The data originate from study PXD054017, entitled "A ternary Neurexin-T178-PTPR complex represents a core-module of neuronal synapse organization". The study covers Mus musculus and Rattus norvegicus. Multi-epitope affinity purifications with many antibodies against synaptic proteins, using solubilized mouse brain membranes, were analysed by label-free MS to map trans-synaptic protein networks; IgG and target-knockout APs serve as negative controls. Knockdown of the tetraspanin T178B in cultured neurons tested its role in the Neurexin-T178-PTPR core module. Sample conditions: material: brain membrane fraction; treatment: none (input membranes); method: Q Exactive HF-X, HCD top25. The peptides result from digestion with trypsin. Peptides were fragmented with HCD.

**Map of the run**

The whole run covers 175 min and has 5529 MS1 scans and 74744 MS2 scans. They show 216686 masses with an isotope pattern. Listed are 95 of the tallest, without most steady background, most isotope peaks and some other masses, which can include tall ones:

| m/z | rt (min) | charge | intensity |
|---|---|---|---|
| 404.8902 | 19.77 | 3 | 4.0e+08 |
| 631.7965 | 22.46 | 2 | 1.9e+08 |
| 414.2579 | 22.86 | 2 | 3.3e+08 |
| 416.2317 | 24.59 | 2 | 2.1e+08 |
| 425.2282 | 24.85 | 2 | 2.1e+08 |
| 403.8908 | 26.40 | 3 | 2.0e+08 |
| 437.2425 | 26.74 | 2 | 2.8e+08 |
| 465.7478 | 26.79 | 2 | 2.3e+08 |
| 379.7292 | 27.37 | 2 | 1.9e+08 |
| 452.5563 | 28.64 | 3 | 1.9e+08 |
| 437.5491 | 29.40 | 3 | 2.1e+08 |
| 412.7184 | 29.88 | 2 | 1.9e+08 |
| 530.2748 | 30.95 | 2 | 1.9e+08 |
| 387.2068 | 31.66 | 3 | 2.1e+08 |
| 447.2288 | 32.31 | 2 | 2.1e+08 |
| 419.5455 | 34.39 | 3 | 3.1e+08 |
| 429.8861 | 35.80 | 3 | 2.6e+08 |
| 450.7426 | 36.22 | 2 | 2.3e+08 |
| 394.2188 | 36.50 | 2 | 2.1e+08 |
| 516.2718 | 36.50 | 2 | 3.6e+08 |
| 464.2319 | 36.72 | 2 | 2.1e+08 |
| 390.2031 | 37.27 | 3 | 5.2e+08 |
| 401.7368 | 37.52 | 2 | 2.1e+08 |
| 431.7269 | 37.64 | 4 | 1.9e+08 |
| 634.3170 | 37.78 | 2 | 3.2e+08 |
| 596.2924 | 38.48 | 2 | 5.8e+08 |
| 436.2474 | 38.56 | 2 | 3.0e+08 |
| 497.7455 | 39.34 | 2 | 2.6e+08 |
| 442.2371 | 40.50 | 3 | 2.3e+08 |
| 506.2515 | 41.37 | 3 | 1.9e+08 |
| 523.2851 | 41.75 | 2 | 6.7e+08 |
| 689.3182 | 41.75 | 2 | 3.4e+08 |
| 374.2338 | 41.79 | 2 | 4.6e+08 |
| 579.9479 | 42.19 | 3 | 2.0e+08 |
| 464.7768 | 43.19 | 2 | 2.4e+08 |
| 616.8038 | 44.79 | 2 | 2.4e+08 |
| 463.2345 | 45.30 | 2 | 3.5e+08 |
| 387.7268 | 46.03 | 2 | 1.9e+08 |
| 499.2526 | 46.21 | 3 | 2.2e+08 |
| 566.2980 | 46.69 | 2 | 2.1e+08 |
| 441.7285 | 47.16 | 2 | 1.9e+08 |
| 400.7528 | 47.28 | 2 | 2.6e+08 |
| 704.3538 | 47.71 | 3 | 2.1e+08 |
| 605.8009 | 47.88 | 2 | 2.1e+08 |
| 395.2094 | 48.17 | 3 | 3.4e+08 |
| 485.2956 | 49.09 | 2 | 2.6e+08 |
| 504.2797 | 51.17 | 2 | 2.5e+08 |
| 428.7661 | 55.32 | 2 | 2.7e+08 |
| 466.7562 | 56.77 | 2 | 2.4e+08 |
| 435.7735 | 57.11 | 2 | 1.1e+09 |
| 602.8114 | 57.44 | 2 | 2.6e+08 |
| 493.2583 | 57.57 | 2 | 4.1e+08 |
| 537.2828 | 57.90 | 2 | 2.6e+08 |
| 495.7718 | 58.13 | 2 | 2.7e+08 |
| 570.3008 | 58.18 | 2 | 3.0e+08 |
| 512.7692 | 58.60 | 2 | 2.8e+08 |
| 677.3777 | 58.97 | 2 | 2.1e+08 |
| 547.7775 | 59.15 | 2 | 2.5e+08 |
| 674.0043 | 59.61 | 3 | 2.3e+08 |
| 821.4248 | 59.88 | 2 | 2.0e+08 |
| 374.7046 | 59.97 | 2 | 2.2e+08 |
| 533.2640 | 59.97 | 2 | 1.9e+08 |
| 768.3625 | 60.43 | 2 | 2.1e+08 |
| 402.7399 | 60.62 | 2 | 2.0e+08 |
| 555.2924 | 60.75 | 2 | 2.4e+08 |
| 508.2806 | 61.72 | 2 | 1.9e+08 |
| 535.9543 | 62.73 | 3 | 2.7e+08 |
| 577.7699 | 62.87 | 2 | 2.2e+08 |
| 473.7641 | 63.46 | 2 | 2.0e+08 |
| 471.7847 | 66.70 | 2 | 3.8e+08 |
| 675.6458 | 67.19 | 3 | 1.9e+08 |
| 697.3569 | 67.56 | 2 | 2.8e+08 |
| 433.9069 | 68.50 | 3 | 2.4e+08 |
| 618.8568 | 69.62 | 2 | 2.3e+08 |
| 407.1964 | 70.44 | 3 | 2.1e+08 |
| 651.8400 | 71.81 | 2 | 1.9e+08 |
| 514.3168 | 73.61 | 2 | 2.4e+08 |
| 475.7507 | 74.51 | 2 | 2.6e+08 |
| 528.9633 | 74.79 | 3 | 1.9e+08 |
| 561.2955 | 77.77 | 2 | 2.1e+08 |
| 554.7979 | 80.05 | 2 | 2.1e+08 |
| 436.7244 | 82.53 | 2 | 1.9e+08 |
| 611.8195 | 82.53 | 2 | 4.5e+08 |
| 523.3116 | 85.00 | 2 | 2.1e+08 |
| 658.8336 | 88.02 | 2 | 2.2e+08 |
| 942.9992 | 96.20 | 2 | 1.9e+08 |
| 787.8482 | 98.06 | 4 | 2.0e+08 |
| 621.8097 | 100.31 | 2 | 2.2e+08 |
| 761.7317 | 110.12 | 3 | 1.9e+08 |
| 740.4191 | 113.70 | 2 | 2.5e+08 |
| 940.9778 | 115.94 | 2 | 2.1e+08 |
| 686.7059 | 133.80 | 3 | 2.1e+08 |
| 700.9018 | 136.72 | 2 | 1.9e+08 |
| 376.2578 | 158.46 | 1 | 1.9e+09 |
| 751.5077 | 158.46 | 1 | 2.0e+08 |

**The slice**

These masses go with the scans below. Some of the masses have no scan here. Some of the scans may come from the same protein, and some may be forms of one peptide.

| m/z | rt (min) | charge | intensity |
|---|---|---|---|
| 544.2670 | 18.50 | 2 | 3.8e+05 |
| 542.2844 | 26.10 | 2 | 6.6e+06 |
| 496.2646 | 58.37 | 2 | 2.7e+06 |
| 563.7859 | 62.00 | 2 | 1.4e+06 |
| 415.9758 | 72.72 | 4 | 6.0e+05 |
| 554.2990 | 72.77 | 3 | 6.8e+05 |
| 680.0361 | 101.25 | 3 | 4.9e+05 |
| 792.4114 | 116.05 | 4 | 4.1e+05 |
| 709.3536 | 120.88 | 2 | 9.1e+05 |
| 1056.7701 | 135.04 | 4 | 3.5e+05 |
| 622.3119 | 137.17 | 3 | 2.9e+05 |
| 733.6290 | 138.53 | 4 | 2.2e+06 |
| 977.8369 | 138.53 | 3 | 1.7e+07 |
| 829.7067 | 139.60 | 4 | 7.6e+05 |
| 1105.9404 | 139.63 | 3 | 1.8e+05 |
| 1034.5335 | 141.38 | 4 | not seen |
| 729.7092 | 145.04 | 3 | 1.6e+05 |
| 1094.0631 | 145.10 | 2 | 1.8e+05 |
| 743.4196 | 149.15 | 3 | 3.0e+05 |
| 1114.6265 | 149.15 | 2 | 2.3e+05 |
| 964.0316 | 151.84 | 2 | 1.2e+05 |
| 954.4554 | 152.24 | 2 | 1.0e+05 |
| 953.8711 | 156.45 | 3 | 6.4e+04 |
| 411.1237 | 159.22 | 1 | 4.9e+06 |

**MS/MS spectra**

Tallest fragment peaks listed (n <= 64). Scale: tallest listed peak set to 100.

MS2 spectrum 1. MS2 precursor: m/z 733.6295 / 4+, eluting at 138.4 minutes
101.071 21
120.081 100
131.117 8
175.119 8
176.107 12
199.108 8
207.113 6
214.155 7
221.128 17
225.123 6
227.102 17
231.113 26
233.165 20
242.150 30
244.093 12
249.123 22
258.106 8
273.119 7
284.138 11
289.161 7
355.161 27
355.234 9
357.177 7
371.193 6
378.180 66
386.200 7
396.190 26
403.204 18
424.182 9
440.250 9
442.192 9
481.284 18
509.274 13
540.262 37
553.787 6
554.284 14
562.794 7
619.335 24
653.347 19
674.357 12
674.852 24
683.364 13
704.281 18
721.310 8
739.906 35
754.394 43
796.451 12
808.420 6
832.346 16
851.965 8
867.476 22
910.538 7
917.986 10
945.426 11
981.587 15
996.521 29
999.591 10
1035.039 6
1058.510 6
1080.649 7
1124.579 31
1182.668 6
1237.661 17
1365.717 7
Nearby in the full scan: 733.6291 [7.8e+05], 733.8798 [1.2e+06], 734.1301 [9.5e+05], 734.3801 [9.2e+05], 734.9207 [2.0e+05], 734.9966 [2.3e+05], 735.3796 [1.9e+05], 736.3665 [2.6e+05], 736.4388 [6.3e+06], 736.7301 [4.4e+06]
What each peak is: 120.081 is Imm-F; 378.180 is b3-H2O; 754.394 is y6; 540.262 is y4; 739.906 is y12++; 1124.579 is y9; 242.150 is QL internal; 996.521 is y8; 355.161 is PEQ internal; 231.113 is b2-H2O; 396.190 is b3; 619.335 is y10++; 674.852 is y11-NH3++; 249.123 is b2; 867.476 is y7; 101.071 is Imm-Q; 653.347 is y5; 481.284 is a4; 704.281 is PEQSFD internal; 403.204 is y3; 221.128 is a2; 227.102 is PE internal; 1237.661 is y10; 554.284 is y9-NH3++; 509.274 is b4; 683.364 is y11++; 796.451 is y13++; 674.357 is y11-H2O++; 244.093 is DQ internal; 917.986 is y15++; 355.234 is QLL internal; 442.192 is PEQS internal; 258.106 is EQ internal; 199.108 is PE-CO internal; 175.119 is y1; 851.965 is y14-NH3++; 1365.717 is y11; 562.794 is y9++; 289.161 is y2; 357.177 is DQL internal; 214.155 is QL-CO internal; 371.193 is LQE internal; 553.787 is y9-H2O++; 808.420 is y20+++; 1035.039 is y17++
Leading candidate: FTFIPEQSFDQLLQLQEITLHNNR
Reliability: 99%
Runners-up: n/a
Protein: Oligodendrocyte-myelin glycoprotein (Omg, Q63912)

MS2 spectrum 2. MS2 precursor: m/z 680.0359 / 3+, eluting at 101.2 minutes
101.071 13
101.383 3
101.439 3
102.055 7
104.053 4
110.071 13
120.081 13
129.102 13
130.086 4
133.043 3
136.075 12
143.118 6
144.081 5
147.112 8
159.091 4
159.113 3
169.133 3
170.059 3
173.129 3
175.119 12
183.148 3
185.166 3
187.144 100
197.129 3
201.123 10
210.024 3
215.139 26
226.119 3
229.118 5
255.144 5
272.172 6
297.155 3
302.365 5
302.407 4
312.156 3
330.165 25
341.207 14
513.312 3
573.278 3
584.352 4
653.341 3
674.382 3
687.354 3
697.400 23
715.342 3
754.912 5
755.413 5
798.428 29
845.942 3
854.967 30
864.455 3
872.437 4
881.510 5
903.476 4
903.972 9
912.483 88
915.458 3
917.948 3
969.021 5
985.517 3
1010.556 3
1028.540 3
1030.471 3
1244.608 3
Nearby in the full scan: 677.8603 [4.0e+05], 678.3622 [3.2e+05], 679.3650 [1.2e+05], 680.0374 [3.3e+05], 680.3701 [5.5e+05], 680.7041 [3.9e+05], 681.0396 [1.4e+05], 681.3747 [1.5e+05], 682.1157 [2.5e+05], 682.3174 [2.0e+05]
What each peak is: 187.144 is a2; 912.483 is y16++; 854.967 is y15++; 798.428 is y14++; 215.139 is b2; 330.165 is b3; 697.400 is y12++; 341.207 is y6++; 101.071 is Imm-Q; 175.119 is y1; 201.123 is IS internal; 903.972 is y16-NH3++; 102.055 is Imm-E; 272.172 is y2; 755.413 is y13++ isotope; 229.118 is LD internal; 255.144 is y2-NH3; 754.912 is y13++; 881.510 is y8; 969.021 is y17++; 584.352 is y5; 903.476 is y16-H2O++; 915.458 is b8; 1244.608 is b11; 513.312 is y4; 197.129 is b2-H2O; 312.156 is b3-H2O; 1010.556 is y9; 173.129 is IS-CO internal; 297.155 is PAQ internal; 1028.540 is b9
Leading candidate: TLDISN[Deamidated]NRLESLPAQLPR
Reliability: 95%
Runners-up: TLDISNN[Deamidated]RLESLPAQLPR [5%]
The doubt is over which residue is modified.
Protein: Oligodendrocyte-myelin glycoprotein (Omg, Q63912)

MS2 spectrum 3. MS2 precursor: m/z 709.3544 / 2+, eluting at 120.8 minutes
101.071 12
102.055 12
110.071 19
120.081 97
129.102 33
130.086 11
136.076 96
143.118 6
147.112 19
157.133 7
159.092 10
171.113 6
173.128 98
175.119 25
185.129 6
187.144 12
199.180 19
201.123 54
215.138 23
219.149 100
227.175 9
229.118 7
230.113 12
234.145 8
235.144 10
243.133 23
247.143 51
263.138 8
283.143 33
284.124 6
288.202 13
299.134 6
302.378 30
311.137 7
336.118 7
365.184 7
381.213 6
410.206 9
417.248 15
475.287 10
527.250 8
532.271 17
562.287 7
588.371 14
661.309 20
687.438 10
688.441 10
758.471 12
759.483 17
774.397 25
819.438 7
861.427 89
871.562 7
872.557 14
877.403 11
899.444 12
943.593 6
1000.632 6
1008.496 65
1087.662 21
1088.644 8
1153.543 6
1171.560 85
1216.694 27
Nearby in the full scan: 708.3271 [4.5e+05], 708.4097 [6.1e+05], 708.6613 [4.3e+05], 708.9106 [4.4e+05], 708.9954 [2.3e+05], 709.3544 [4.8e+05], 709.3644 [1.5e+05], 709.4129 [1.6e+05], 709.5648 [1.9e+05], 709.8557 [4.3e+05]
What each peak is: 219.149 is a2; 120.081 is Imm-F; 136.076 is Imm-Y; 861.427 is y7; 1171.560 is y9; 1008.496 is y8; 247.143 is b2; 283.143 is YF-CO internal; 774.397 is y6; 175.119 is y1; 215.138 is LE-CO internal; 243.133 is LE internal; 661.309 is y5; 532.271 is y4; 417.248 is y3; 288.202 is y2; 102.055 is Imm-E; 235.144 is VY-CO internal; 410.206 is b3; 263.138 is VY internal; 311.137 is YF internal; 1153.543 is y9-H2O
Leading candidate: FVYFSLEDELR
Reliability: 99%
Runners-up: n/a
Protein: Transmembrane protein 94 (Tmem94, Q7TSH8)
Likely also present: TVESGALAVLSQLK, 2+, precursor 708.41. Ions: 147.112 is y1; 201.123 is b2; 475.287 is y4; 588.371 is y5; 687.438 is y6; 758.471 is y7; 871.562 is y8

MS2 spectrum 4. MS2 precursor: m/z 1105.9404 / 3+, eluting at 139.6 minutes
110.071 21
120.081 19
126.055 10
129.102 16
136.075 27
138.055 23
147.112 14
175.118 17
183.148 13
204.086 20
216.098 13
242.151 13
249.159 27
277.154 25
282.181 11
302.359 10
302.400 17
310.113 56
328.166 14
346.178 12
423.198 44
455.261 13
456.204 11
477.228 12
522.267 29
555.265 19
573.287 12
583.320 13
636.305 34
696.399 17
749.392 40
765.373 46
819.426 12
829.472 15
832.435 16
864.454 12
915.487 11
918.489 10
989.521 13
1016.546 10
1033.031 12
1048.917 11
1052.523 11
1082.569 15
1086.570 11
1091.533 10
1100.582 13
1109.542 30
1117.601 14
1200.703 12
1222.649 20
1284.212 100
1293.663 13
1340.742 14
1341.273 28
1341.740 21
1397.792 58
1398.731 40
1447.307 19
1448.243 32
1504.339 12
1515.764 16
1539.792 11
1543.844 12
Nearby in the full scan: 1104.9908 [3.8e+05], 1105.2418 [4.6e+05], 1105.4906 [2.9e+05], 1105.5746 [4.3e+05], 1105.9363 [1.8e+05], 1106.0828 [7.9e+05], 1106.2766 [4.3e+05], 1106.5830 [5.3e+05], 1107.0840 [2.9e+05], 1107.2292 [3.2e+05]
What each peak is: 1284.212 is y24++; 310.113 is b3; 423.198 is b4; 749.392 is b7; 636.305 is b6; 522.267 is b5; 110.071 is Imm-H; 1447.307 is y27++; 120.081 is Imm-F; 175.118 is y1; 829.472 is y15++; 1340.742 is y25++; 1543.844 is b15; 915.487 is y17++; 1091.533 is y10
Leading candidate: DGHLVNLPVSLLVEGDIIALRPGQESFASLR
Reliability: 90%
Runners-up: n/a
Protein: Transmembrane protein 94 (Tmem94, Q7TSH8)

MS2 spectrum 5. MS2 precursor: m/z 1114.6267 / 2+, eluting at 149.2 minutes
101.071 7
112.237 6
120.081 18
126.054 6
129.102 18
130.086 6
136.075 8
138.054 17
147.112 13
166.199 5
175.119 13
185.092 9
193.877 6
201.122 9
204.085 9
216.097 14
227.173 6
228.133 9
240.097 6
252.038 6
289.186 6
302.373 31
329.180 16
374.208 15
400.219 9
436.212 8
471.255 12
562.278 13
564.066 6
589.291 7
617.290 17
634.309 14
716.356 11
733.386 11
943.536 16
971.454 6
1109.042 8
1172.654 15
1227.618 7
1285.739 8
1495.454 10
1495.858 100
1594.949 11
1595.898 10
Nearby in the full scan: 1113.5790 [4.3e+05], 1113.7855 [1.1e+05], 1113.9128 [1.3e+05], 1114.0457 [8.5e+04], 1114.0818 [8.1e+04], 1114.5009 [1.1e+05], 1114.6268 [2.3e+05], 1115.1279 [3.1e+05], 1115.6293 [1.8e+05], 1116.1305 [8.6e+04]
What each peak is: 1495.858 is y13; 617.290 is b6-NH3; 329.180 is b3; 943.536 is b9; 1172.654 is y10; 634.309 is b6; 216.097 is b2; 175.119 is y1; 471.255 is b5; 1594.949 is y14; 733.386 is b7; 716.356 is b7-NH3; 400.219 is b4; 228.133 is NL internal; 136.075 is Imm-Y; 101.071 is Imm-Q; 227.173 is LL internal
Leading candidate: TNLAAYVPLLTQGWAEILVR
Reliability: 99%
Runners-up: n/a
Protein: Tuberin (Tsc2, Q61037)

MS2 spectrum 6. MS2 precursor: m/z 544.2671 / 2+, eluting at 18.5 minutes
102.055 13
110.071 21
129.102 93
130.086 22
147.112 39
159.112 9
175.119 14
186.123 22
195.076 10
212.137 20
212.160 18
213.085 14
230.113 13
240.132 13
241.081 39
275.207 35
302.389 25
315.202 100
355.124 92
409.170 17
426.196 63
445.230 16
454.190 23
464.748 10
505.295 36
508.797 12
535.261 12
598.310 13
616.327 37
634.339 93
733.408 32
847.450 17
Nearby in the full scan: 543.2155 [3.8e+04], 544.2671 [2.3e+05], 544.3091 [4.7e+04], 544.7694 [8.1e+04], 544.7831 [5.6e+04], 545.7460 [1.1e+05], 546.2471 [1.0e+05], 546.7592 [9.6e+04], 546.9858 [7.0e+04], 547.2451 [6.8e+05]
What each peak is: 634.339 is y5; 129.102 is y1-H2O; 355.124 is b3; 426.196 is a4; 241.081 is b2; 147.112 is y1; 616.327 is y5-H2O; 505.295 is y4; 275.207 is y2; 733.408 is y6; 454.190 is b4; 130.086 is y1-NH3; 847.450 is y7; 213.085 is a2; 102.055 is Imm-E; 535.261 is precursor-H2O++
Leading candidate: [Gln->pyro-Glu]-QENVETEKK
Reliability: 99%
Runners-up: n/a
Protein: Kinesin heavy chain isoform 5C (Kif5c, P28738)

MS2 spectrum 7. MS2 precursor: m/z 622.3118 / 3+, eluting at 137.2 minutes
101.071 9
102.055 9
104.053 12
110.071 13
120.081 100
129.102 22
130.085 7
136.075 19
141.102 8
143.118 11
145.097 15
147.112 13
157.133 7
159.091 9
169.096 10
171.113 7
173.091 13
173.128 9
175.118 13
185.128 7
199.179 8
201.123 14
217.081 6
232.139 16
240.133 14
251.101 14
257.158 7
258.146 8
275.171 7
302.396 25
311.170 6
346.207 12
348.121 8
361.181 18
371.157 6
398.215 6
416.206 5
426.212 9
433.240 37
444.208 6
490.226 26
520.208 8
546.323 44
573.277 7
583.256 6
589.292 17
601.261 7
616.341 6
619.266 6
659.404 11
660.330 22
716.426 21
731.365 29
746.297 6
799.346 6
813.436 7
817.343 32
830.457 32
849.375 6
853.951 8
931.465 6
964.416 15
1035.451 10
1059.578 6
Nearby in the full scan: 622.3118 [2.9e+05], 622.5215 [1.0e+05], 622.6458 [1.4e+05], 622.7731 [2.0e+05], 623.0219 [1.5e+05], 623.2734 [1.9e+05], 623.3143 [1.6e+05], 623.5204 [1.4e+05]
What each peak is: 120.081 is Imm-F; 546.323 is y5; 433.240 is y4; 817.343 is b7; 129.102 is y1-H2O; 716.426 is y7; 964.416 is b8; 240.133 is b3; 201.123 is LS internal; 147.112 is y1; 346.207 is y3; 143.118 is GL-CO internal; 659.404 is y6; 1035.451 is b9; 169.096 is b2; 173.128 is LS-CO internal; 101.071 is Imm-Q; 159.091 is Imm-W; 426.212 is b4; 102.055 is Imm-E; 258.146 is y2-NH3; 141.102 is a2; 275.171 is y2; 573.277 is b5; 171.113 is GL internal; 257.158 is y2-H2O; 813.436 is y8-NH3; 130.085 is y1-NH3; 398.215 is a4
Leading candidate: APAWFEDFANGLLSAQK
Reliability: 99%
Runners-up: n/a
Protein: Transmembrane protein 94 (Tmem94, Q7TSH8)

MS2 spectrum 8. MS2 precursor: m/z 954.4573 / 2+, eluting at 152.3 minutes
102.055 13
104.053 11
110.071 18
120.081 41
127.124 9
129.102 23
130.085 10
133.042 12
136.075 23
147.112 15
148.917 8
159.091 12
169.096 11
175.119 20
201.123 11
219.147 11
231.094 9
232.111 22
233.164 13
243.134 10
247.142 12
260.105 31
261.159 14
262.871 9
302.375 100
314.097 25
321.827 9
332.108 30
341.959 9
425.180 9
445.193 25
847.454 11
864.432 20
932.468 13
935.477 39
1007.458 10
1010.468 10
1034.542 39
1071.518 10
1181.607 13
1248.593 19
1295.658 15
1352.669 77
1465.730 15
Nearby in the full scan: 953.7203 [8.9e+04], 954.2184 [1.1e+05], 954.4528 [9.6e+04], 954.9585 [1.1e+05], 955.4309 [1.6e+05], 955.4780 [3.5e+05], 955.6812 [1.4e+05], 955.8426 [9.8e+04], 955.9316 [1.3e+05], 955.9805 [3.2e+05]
What each peak is: none
Leading candidate: unknown

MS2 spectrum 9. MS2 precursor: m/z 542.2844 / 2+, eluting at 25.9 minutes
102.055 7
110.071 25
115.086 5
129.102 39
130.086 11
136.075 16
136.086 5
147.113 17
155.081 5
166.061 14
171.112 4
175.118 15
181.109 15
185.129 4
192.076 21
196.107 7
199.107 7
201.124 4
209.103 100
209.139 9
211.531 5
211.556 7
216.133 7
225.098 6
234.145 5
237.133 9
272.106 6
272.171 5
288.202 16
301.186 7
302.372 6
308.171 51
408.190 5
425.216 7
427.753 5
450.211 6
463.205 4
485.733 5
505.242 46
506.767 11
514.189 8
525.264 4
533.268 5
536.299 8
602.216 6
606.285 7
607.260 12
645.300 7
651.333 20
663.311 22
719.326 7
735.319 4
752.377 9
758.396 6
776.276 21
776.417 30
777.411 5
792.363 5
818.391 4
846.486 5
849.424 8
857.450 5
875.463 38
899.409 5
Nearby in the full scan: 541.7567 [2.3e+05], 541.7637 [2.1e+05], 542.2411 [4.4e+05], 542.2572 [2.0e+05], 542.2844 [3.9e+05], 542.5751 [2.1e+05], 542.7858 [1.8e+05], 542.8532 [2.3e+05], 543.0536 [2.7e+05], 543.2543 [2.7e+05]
What each peak is: 209.103 is b2; 308.171 is b3; 505.242 is y4; 129.102 is y1-H2O; 875.463 is y8; 110.071 is Imm-H; 663.311 is y6; 147.113 is y1; 181.109 is a2; 506.767 is y9++; 130.086 is y1-NH3; 237.133 is HV internal; 209.139 is HV-CO internal; 199.107 is TP internal; 606.285 is y5; 645.300 is y6-H2O; 216.133 is y2-H2O; 272.106 is PC[Propionamide] internal; 234.145 is y2; 408.190 is y3; 857.450 is y8-H2O; 171.112 is IG internal
Leading candidate: AHVIGTPC[Propionamide]SK
Reliability: 90%
Runners-up: n/a
Protein: Oligodendrocyte-myelin glycoprotein (Omg, Q63912)

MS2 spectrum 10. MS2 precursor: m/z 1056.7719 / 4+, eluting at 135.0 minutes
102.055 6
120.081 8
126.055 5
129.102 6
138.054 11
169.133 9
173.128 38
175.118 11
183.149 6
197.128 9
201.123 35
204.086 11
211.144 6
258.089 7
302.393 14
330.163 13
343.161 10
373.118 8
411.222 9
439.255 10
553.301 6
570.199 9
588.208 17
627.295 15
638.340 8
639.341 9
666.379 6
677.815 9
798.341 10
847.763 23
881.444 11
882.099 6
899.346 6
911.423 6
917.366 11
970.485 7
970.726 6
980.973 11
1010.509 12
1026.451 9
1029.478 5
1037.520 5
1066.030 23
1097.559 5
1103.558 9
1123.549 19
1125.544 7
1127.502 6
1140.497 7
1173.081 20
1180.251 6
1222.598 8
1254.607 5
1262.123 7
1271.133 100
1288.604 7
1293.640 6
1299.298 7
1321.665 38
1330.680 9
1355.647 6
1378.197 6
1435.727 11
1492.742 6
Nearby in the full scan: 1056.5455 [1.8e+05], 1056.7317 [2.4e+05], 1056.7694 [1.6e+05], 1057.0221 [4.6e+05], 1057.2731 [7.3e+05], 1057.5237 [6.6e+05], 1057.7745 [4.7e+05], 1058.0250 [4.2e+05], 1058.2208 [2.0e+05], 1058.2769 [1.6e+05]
What each peak is: 1271.133 is y22++; 173.128 is a2; 1321.665 is y23++; 201.123 is b2; 847.763 is y22+++; 1066.030 is y18++; 1173.081 is y20++; 1123.549 is y19++; 588.208 is PC[Carbamidomethyl]DNT internal; 330.163 is b3; 1010.509 is y8; 917.366 is b8; 175.118 is y1; 980.973 is y16++; 343.161 is IDN internal; 439.255 is PIID internal; 197.128 is PV internal; 639.341 is y5; 169.133 is PV-CO internal; 411.222 is PVVD internal; 1222.598 is y21++; 373.118 is PC[Carbamidomethyl]D internal; 1262.123 is y22-H2O++; 258.089 is PC[Carbamidomethyl] internal; 1125.544 is y9; 1288.604 is y10; 1492.742 is y26++; 899.346 is b8-H2O; 211.144 is PI internal; 553.301 is PIIDN internal; 102.055 is Imm-E; 666.379 is PIIDNI internal; 183.149 is PI-CO internal; 1378.197 is y24++; 1127.502 is b10; 1037.520 is y17++
Leading candidate: SLEPC[Carbamidomethyl]DNTPIIDNITPVVDGISAEKEKYDEEITSLYR
Reliability: 99%
Runners-up: n/a
Protein: Kinesin heavy chain isoform 5C (Kif5c, P28738)

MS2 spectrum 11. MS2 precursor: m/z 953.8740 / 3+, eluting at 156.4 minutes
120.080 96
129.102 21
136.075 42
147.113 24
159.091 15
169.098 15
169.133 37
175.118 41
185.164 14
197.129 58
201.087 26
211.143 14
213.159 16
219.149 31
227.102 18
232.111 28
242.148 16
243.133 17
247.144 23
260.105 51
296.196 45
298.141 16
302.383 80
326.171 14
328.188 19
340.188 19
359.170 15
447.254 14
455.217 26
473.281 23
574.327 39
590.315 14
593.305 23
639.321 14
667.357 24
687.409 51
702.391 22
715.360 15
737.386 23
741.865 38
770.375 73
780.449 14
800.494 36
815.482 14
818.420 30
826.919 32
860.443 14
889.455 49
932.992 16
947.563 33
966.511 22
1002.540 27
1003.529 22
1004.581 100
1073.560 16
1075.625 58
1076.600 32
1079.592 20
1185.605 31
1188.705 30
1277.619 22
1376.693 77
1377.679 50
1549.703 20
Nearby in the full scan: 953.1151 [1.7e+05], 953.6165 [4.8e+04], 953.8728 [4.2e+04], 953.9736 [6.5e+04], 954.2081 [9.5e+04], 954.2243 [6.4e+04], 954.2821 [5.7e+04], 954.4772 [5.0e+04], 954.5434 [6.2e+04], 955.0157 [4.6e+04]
What each peak is: 1004.581 is y9; 120.080 is Imm-F; 1376.693 is b12; 1075.625 is y10; 687.409 is y6; 1377.679 is b12 isotope; 889.455 is b8-NH3; 296.196 is VPV internal; 136.075 is Imm-Y; 175.118 is y1; 574.327 is y5; 800.494 is y7; 947.563 is y8; 1188.705 is y11; 473.281 is y4; 737.386 is b13++; 1277.619 is b11; 242.148 is LAG internal; 639.321 is b11++
Leading candidate: FTVQSVMLHYAVPVVLAGFLITNALR
Reliability: 90%
Runners-up: n/a
Protein: Transmembrane protein 94 (Tmem94, Q7TSH8)

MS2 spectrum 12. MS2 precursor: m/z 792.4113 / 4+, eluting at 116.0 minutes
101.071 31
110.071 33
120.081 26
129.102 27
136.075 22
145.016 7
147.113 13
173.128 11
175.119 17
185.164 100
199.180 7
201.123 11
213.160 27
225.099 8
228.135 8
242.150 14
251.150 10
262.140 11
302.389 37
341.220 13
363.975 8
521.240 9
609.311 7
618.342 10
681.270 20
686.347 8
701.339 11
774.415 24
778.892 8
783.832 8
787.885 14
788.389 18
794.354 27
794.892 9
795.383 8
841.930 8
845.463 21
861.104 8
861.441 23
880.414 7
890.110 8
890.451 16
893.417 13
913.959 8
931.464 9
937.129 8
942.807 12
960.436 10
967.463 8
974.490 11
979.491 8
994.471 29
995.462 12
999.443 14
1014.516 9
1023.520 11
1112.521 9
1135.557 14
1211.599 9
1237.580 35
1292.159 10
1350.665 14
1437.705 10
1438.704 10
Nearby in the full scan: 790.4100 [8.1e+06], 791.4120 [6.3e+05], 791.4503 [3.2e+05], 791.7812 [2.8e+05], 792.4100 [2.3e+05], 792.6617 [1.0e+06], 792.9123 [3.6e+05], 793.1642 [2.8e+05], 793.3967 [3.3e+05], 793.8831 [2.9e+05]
What each peak is: 185.164 is a2; 1237.580 is y11; 110.071 is Imm-H; 101.071 is Imm-Q; 994.471 is y8; 213.160 is b2; 794.354 is y6; 129.102 is y1-H2O; 861.441 is y24+++ isotope; 681.270 is y5; 788.389 is y14++ isotope; 890.451 is y25+++ isotope; 1135.557 is y21++; 242.150 is IQ internal; 1350.665 is y12; 787.885 is y14++; 147.113 is y1; 341.220 is b3; 893.417 is y7; 995.462 is y8 isotope; 942.807 is y27+++; 201.123 is LS internal; 1023.520 is y19++; 262.140 is y2; 173.128 is LS-CO internal; 1438.704 is y13 isotope; 1437.705 is y13; 251.150 is LH internal; 1014.516 is y19-H2O++; 521.240 is y4; 890.110 is y25+++; 861.104 is y24+++; 778.892 is y14-H2O++; 225.099 is SH internal
Leading candidate: VIQGTSPTLSHSASLLHSLGSVTVLC[Carbamidomethyl]C[Carbamidomethyl]VDK
Reliability: 99%
Runners-up: n/a
Protein: Transmembrane protein 94 (Tmem94, Q7TSH8)

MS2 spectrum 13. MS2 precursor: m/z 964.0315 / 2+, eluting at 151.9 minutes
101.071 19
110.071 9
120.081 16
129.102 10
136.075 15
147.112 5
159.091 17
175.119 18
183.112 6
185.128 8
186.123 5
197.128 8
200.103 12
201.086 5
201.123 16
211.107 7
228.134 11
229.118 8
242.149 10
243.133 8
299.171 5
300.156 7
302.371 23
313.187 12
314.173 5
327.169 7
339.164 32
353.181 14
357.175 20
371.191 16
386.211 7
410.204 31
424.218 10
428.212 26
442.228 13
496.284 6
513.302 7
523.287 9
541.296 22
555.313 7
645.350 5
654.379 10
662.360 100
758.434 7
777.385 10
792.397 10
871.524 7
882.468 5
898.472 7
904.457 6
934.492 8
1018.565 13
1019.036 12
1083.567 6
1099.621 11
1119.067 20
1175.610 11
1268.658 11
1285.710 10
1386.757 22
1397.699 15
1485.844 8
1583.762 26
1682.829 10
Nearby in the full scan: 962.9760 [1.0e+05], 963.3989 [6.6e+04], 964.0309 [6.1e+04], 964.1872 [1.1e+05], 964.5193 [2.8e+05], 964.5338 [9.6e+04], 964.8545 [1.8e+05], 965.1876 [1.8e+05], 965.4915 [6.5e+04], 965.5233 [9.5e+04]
What each peak is: 541.296 is b5; 1386.757 is y11; 101.071 is Imm-Q; 175.119 is y1; 159.091 is Imm-W; 371.191 is b3; 353.181 is b3-H2O; 442.228 is b4; 313.187 is LQA internal; 1099.621 is y9; 1285.710 is y10; 424.218 is b4-H2O; 523.287 is b5-H2O; 1485.844 is y12; 243.133 is b2; 513.302 is y4-NH3; 758.434 is y6; 871.524 is y7; 299.171 is QAV internal; 645.350 is y5
Leading candidate: ELQAVTWDILLDIIER
Reliability: 99%
Runners-up: n/a
Protein: Tuberin (Tsc2, Q61037)
Likely also present: EVQALIAEGIALVWESYKLDPYVQR, 3+, precursor 964.18. Ions: 229.118 is b2; 357.175 is b3; 428.212 is b4; 654.379 is b6; 662.360 is y5; 777.385 is y6; 1018.565 is y8; 1268.658 is y10; 1397.699 is y11; 1583.762 is y12; 1682.829 is y13

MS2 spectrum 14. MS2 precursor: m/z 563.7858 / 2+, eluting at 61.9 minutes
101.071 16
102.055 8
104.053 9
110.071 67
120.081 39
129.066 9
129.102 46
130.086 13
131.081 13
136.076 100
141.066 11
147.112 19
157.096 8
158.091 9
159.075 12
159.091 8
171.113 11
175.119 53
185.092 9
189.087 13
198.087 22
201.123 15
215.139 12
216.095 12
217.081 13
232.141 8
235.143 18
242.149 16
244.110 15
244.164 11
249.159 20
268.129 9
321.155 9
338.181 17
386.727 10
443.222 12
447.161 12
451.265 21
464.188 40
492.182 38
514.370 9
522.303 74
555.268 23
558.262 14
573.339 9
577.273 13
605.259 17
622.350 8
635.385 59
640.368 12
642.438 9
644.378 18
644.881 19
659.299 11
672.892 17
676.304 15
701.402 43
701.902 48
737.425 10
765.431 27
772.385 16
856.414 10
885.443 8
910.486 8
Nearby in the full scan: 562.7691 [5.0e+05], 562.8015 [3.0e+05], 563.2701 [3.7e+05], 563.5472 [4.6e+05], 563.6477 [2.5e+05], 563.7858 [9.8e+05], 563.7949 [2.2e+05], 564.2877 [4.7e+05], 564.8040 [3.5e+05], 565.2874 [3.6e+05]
What each peak is: 136.076 is Imm-Y; 522.303 is y4; 110.071 is Imm-H; 635.385 is y5; 175.119 is y1; 464.188 is a4; 492.182 is b4; 555.268 is precursor-NH3++; 451.265 is y3; 338.181 is y2; 101.071 is Imm-Q; 676.304 is b6; 386.727 is y6++; 321.155 is y2-NH3; 158.091 is y1-NH3; 102.055 is Imm-E
Leading candidate: [Gln->pyro-Glu]-QENHLALYR
Reliability: 99%
Runners-up: n/a
Protein: Transmembrane protein 94 (Tmem94, Q7TSH8)

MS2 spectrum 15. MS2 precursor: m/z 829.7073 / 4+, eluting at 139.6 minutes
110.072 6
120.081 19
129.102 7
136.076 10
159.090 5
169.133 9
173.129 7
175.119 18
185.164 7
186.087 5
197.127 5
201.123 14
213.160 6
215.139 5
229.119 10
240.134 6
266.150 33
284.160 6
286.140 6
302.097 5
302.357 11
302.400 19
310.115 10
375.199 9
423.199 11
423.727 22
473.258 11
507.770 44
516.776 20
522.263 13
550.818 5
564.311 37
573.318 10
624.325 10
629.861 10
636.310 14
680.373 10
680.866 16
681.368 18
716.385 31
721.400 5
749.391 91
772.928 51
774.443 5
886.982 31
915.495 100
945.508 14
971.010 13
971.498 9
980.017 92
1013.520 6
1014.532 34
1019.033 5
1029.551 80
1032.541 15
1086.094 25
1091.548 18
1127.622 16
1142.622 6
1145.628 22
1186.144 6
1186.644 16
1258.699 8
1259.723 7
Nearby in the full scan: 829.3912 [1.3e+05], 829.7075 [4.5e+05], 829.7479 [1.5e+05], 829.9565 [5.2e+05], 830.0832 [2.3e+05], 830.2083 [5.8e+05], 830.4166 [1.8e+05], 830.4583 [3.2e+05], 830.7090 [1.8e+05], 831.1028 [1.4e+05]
Same neutral mass as scan 4, at another charge and at about the same time. The peaks in common include scan 4's b3, b4, b5, b6, b7, y1, y10 and y17++.
What each peak is: 915.495 is y17++; 980.017 is y18++; 749.391 is b7; 1029.551 is y19++; 772.928 is y14++; 507.770 is b10-H2O++; 564.311 is b11-H2O++; 1014.532 is b10-H2O; 266.150 is PVS-H2O internal; 886.982 is y16++; 716.385 is y13++; 1086.094 is y20++; 423.727 is b8++; 1145.628 is b11; 516.776 is b10++; 120.081 is Imm-F; 175.119 is y1; 1091.548 is y10; 681.368 is y12++ isotope; 1127.622 is b11-H2O; 1186.644 is y22++ isotope; 680.866 is y12++; 1032.541 is b10; 945.508 is b9; 201.123 is SL internal; 636.310 is b6; 522.263 is b5; 971.010 is y18-H2O++; 423.199 is b4; 473.258 is b9++; 629.861 is b12++; 624.325 is y11++; 573.318 is b11++; 310.115 is b3; 229.119 is VE internal; 680.373 is y6; 375.199 is b7++; 971.498 is y18-NH3++; 169.133 is PV-CO internal; 1258.699 is b12; 173.129 is SL-CO internal; 185.164 is LV-CO internal; 1259.723 is b12 isotope; 1186.144 is y22++; 1142.622 is y21++; 213.160 is LV internal; 286.140 is VEG internal; 110.072 is Imm-H; 284.160 is PVS internal; 721.400 is a7; 197.127 is PV internal; 186.087 is GQ internal; 302.097 is EGD internal
Leading candidate: DGHLVNLPVSLLVEGDIIALRPGQESFASLR
Reliability: 99%
Runners-up: n/a
Protein: Transmembrane protein 94 (Tmem94, Q7TSH8)

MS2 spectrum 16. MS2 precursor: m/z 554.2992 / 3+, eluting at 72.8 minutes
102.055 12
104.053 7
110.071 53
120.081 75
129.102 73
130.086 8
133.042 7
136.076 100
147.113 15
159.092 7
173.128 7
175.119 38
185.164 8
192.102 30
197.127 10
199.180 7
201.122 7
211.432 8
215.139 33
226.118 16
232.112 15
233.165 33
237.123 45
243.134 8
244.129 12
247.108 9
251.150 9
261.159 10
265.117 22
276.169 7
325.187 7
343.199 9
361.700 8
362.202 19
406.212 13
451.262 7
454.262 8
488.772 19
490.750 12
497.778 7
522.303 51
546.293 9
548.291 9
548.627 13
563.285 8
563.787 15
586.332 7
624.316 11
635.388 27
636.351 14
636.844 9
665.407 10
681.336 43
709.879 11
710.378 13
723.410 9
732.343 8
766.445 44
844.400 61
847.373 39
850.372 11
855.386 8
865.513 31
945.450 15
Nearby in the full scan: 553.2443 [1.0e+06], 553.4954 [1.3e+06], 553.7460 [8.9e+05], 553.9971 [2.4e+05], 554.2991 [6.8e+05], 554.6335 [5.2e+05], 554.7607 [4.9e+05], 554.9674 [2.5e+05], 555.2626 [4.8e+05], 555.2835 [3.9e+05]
Relative to scan 14, the neutral mass is about 534.32 Da heavier. Recurring here: scan 14's y1, y3, y4 and y5.
What each peak is: 136.076 is Imm-Y; 120.081 is Imm-F; 110.071 is Imm-H; 522.303 is y4; 175.119 is y1; 215.139 is a2; 233.165 is LF-CO internal; 635.388 is y5; 563.787 is y9-NH3++; 636.351 is y10++; 548.627 is precursor-NH3+++; 710.378 is y11++ isotope; 102.055 is a1; 709.879 is y11++; 261.159 is LF internal; 548.291 is precursor-H2O+++; 636.844 is y10++ isotope; 251.150 is HL internal; 243.134 is b2; 451.262 is y3; 276.169 is FK internal
Leading candidate: ELFKQENHLALYR
Reliability: 99%
Runners-up: n/a
Protein: Transmembrane protein 94 (Tmem94, Q7TSH8)

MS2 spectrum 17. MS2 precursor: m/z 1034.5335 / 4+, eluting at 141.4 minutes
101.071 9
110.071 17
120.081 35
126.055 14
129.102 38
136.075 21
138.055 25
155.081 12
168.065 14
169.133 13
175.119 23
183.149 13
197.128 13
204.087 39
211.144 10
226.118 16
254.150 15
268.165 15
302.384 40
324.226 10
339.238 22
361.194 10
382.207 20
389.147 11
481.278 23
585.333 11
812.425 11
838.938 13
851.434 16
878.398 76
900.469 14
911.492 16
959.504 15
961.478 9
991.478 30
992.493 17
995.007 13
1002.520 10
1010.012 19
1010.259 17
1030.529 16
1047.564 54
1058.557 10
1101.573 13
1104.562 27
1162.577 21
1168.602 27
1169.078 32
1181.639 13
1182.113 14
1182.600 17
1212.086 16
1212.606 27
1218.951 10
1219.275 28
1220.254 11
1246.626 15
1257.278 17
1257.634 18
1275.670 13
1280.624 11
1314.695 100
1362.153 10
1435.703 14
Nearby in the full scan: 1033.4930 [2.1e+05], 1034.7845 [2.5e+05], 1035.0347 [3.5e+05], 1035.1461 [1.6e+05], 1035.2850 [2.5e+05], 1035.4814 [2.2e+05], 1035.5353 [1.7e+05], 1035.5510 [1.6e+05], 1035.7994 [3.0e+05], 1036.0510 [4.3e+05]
What each peak is: 1314.695 is y11; 878.398 is y7; 120.081 is Imm-F; 991.478 is y8; 1219.275 is y31+++ isotope; 1104.562 is y9; 1212.606 is y21++ isotope; 1168.602 is y20++; 175.119 is y1; 481.278 is b5; 339.238 is KPI internal; 136.075 is Imm-Y; 382.207 is PGIN internal; 110.071 is Imm-H; 992.493 is y8 isotope; 1182.600 is b21++ isotope; 226.118 is y3++; 1212.086 is y21++; 911.492 is b9; 1246.626 is b22++; 268.165 is PGI internal; 254.150 is b3; 900.469 is b16++; 1182.113 is b21++; 183.149 is PI-CO internal; 169.133 is a2; 197.128 is b2; 155.081 is PG internal; 1280.624 is y22++; 812.425 is b8; 211.144 is PI internal; 1362.153 is y23++; 1058.557 is b10; 324.226 is PIL internal; 1218.951 is y31+++; 101.071 is Imm-Q
Leading candidate: VPGINPSFVFLQLYHSPFFGDESNKPILLPNESFER
Reliability: 99%
Runners-up: n/a
Protein: Tuberin (Tsc2, Q61037)

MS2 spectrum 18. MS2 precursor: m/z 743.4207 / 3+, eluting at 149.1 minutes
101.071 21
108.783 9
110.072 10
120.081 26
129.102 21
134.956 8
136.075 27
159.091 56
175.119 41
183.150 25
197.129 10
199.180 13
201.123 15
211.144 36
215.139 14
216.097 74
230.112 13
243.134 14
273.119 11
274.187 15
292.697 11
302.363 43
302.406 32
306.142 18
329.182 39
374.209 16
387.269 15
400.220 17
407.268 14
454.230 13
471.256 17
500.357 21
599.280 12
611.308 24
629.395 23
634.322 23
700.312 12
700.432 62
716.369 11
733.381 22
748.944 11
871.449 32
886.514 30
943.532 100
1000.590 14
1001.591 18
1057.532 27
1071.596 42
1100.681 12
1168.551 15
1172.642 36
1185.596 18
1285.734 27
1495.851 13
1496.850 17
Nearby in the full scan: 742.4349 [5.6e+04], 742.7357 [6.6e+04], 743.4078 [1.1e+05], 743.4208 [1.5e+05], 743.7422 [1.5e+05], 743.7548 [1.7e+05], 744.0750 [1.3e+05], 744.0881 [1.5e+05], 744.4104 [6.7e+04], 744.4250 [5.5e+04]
The same neutral mass as scan 5, at another charge and at about the same time. The peaks in common include scan 5's b4, b5, b6, b7, b9, y1, y10 and y13.
What each peak is: 943.532 is b9; 216.097 is b2; 700.432 is y6; 159.091 is Imm-W; 1071.596 is y9; 175.119 is y1; 329.182 is b3; 211.144 is PL internal; 1172.642 is y10; 886.514 is y7; 136.075 is Imm-Y; 1285.734 is b12; 183.150 is PL-CO internal; 629.395 is y5; 634.322 is b6; 733.381 is b7; 500.357 is y4; 101.071 is Imm-Q; 306.142 is AAY internal; 400.220 is b4; 1496.850 is y13 isotope; 471.256 is b5; 274.187 is y2; 387.269 is y3; 243.134 is EI internal; 215.139 is LT internal; 230.112 is TQ internal; 454.230 is b5-NH3; 1495.851 is y13; 716.369 is b7-NH3; 197.129 is VP internal
Leading candidate: TNLAAYVPLLTQGWAEILVR
Reliability: 99%
Runners-up: n/a
Protein: Tuberin (Tsc2, Q61037)

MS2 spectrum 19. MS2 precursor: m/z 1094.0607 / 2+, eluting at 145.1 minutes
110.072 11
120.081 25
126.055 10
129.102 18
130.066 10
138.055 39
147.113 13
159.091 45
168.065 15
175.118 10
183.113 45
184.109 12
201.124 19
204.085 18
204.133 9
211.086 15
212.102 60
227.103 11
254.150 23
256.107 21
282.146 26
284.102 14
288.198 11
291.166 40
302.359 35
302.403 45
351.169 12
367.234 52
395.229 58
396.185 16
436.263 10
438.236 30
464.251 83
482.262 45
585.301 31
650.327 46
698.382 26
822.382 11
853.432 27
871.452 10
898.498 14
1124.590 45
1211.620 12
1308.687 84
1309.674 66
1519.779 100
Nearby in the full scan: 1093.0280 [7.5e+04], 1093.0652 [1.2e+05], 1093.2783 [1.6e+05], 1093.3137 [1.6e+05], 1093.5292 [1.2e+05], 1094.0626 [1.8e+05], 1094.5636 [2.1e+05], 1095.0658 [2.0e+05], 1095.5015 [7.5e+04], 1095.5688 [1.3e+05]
What each peak is: 1519.779 is y14; 1308.687 is y12; 464.251 is b5-H2O; 1309.674 is y12 isotope; 212.102 is PN internal; 395.229 is b4; 367.234 is a4; 650.327 is b6-H2O; 159.091 is Imm-W; 183.113 is LS-H2O internal; 482.262 is b5; 1124.590 is y10; 291.166 is y3; 585.301 is y5; 438.236 is y4; 853.432 is y15++; 698.382 is y6; 282.146 is b3; 120.081 is Imm-F; 254.150 is a3; 201.124 is LS internal; 129.102 is y1-H2O; 396.185 is PNPS internal; 898.498 is y8; 147.113 is y1; 1211.620 is y11; 184.109 is PN-CO internal; 227.103 is PE internal; 204.133 is y2
Leading candidate: [Gln->pyro-Glu]-QGILSWPNPSPETVLFFSGK
Reliability: 99%
Runners-up: n/a
Protein: Transmembrane protein 94 (Tmem94, Q7TSH8)

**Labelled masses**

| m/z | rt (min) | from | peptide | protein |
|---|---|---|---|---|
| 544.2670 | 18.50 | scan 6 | [Gln->pyro-Glu]-QENVETEKK | Kif5c |
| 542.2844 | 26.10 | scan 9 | AHVIGTPC[Propionamide]SK | Omg |
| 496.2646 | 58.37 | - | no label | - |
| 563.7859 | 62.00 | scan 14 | [Gln->pyro-Glu]-QENHLALYR | Tmem94 |
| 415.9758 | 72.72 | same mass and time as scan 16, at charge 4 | ELFKQENHLALYR | Tmem94 |
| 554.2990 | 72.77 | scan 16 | ELFKQENHLALYR | Tmem94 |
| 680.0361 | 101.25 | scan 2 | TLDISN[Deamidated]NRLESLPAQLPR (site uncertain) | Omg |
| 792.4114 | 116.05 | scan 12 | VIQGTSPTLSHSASLLHSLGSVTVLC[Carbamidomethyl]C[Carbamidomethyl]VDK | Tmem94 |
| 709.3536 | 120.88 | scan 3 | FVYFSLEDELR | Tmem94 |
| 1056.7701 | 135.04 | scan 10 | SLEPC[Carbamidomethyl]DNTPIIDNITPVVDGISAEKEKYDEEITSLYR | Kif5c |
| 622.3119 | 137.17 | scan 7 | APAWFEDFANGLLSAQK | Tmem94 |
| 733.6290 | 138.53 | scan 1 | FTFIPEQSFDQLLQLQEITLHNNR | Omg |
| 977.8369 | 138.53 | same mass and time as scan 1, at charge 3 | FTFIPEQSFDQLLQLQEITLHNNR | Omg |
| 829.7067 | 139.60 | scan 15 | DGHLVNLPVSLLVEGDIIALRPGQESFASLR | Tmem94 |
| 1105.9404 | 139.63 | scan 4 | DGHLVNLPVSLLVEGDIIALRPGQESFASLR | Tmem94 |
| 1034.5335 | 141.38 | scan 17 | VPGINPSFVFLQLYHSPFFGDESNKPILLPNESFER | Tsc2 |
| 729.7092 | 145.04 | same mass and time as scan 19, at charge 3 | [Gln->pyro-Glu]-QGILSWPNPSPETVLFFSGK | Tmem94 |
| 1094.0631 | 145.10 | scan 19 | [Gln->pyro-Glu]-QGILSWPNPSPETVLFFSGK | Tmem94 |
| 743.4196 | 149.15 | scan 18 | TNLAAYVPLLTQGWAEILVR | Tsc2 |
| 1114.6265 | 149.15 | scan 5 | TNLAAYVPLLTQGWAEILVR | Tsc2 |
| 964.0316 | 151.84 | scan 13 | ELQAVTWDILLDIIER | Tsc2 |
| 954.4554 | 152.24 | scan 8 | no label | - |
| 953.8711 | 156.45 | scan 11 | FTVQSVMLHYAVPVVLAGFLITNALR | Tmem94 |
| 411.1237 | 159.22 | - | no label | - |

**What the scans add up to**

- Scans 1, 2 and 9: 3 peptides of Oligodendrocyte-myelin glycoprotein (Omg, Q63912). These scans cover residues 82-99, 203-226 and 247-256 of its 440 residues.
- Scans 3, 4, 7, 11, 12, 14, 15, 16 and 19: 8 peptides of Transmembrane protein 94 (Tmem94, Q7TSH8). These scans cover residues 171-201, 274-299, 389-438, 649-661, 855-865 and 1222-1238 of its 1360 residues.
- Scans 5, 13, 17 and 18: 3 peptides of Tuberin (Tsc2, Q61037). These scans cover residues 352-367, 1181-1200 and 1495-1530 of its 1814 residues.
- Scans 6 and 10: 2 peptides of Kinesin heavy chain isoform 5C (Kif5c, P28738). These scans cover residues 215-223 and 389-425 of its 956 residues.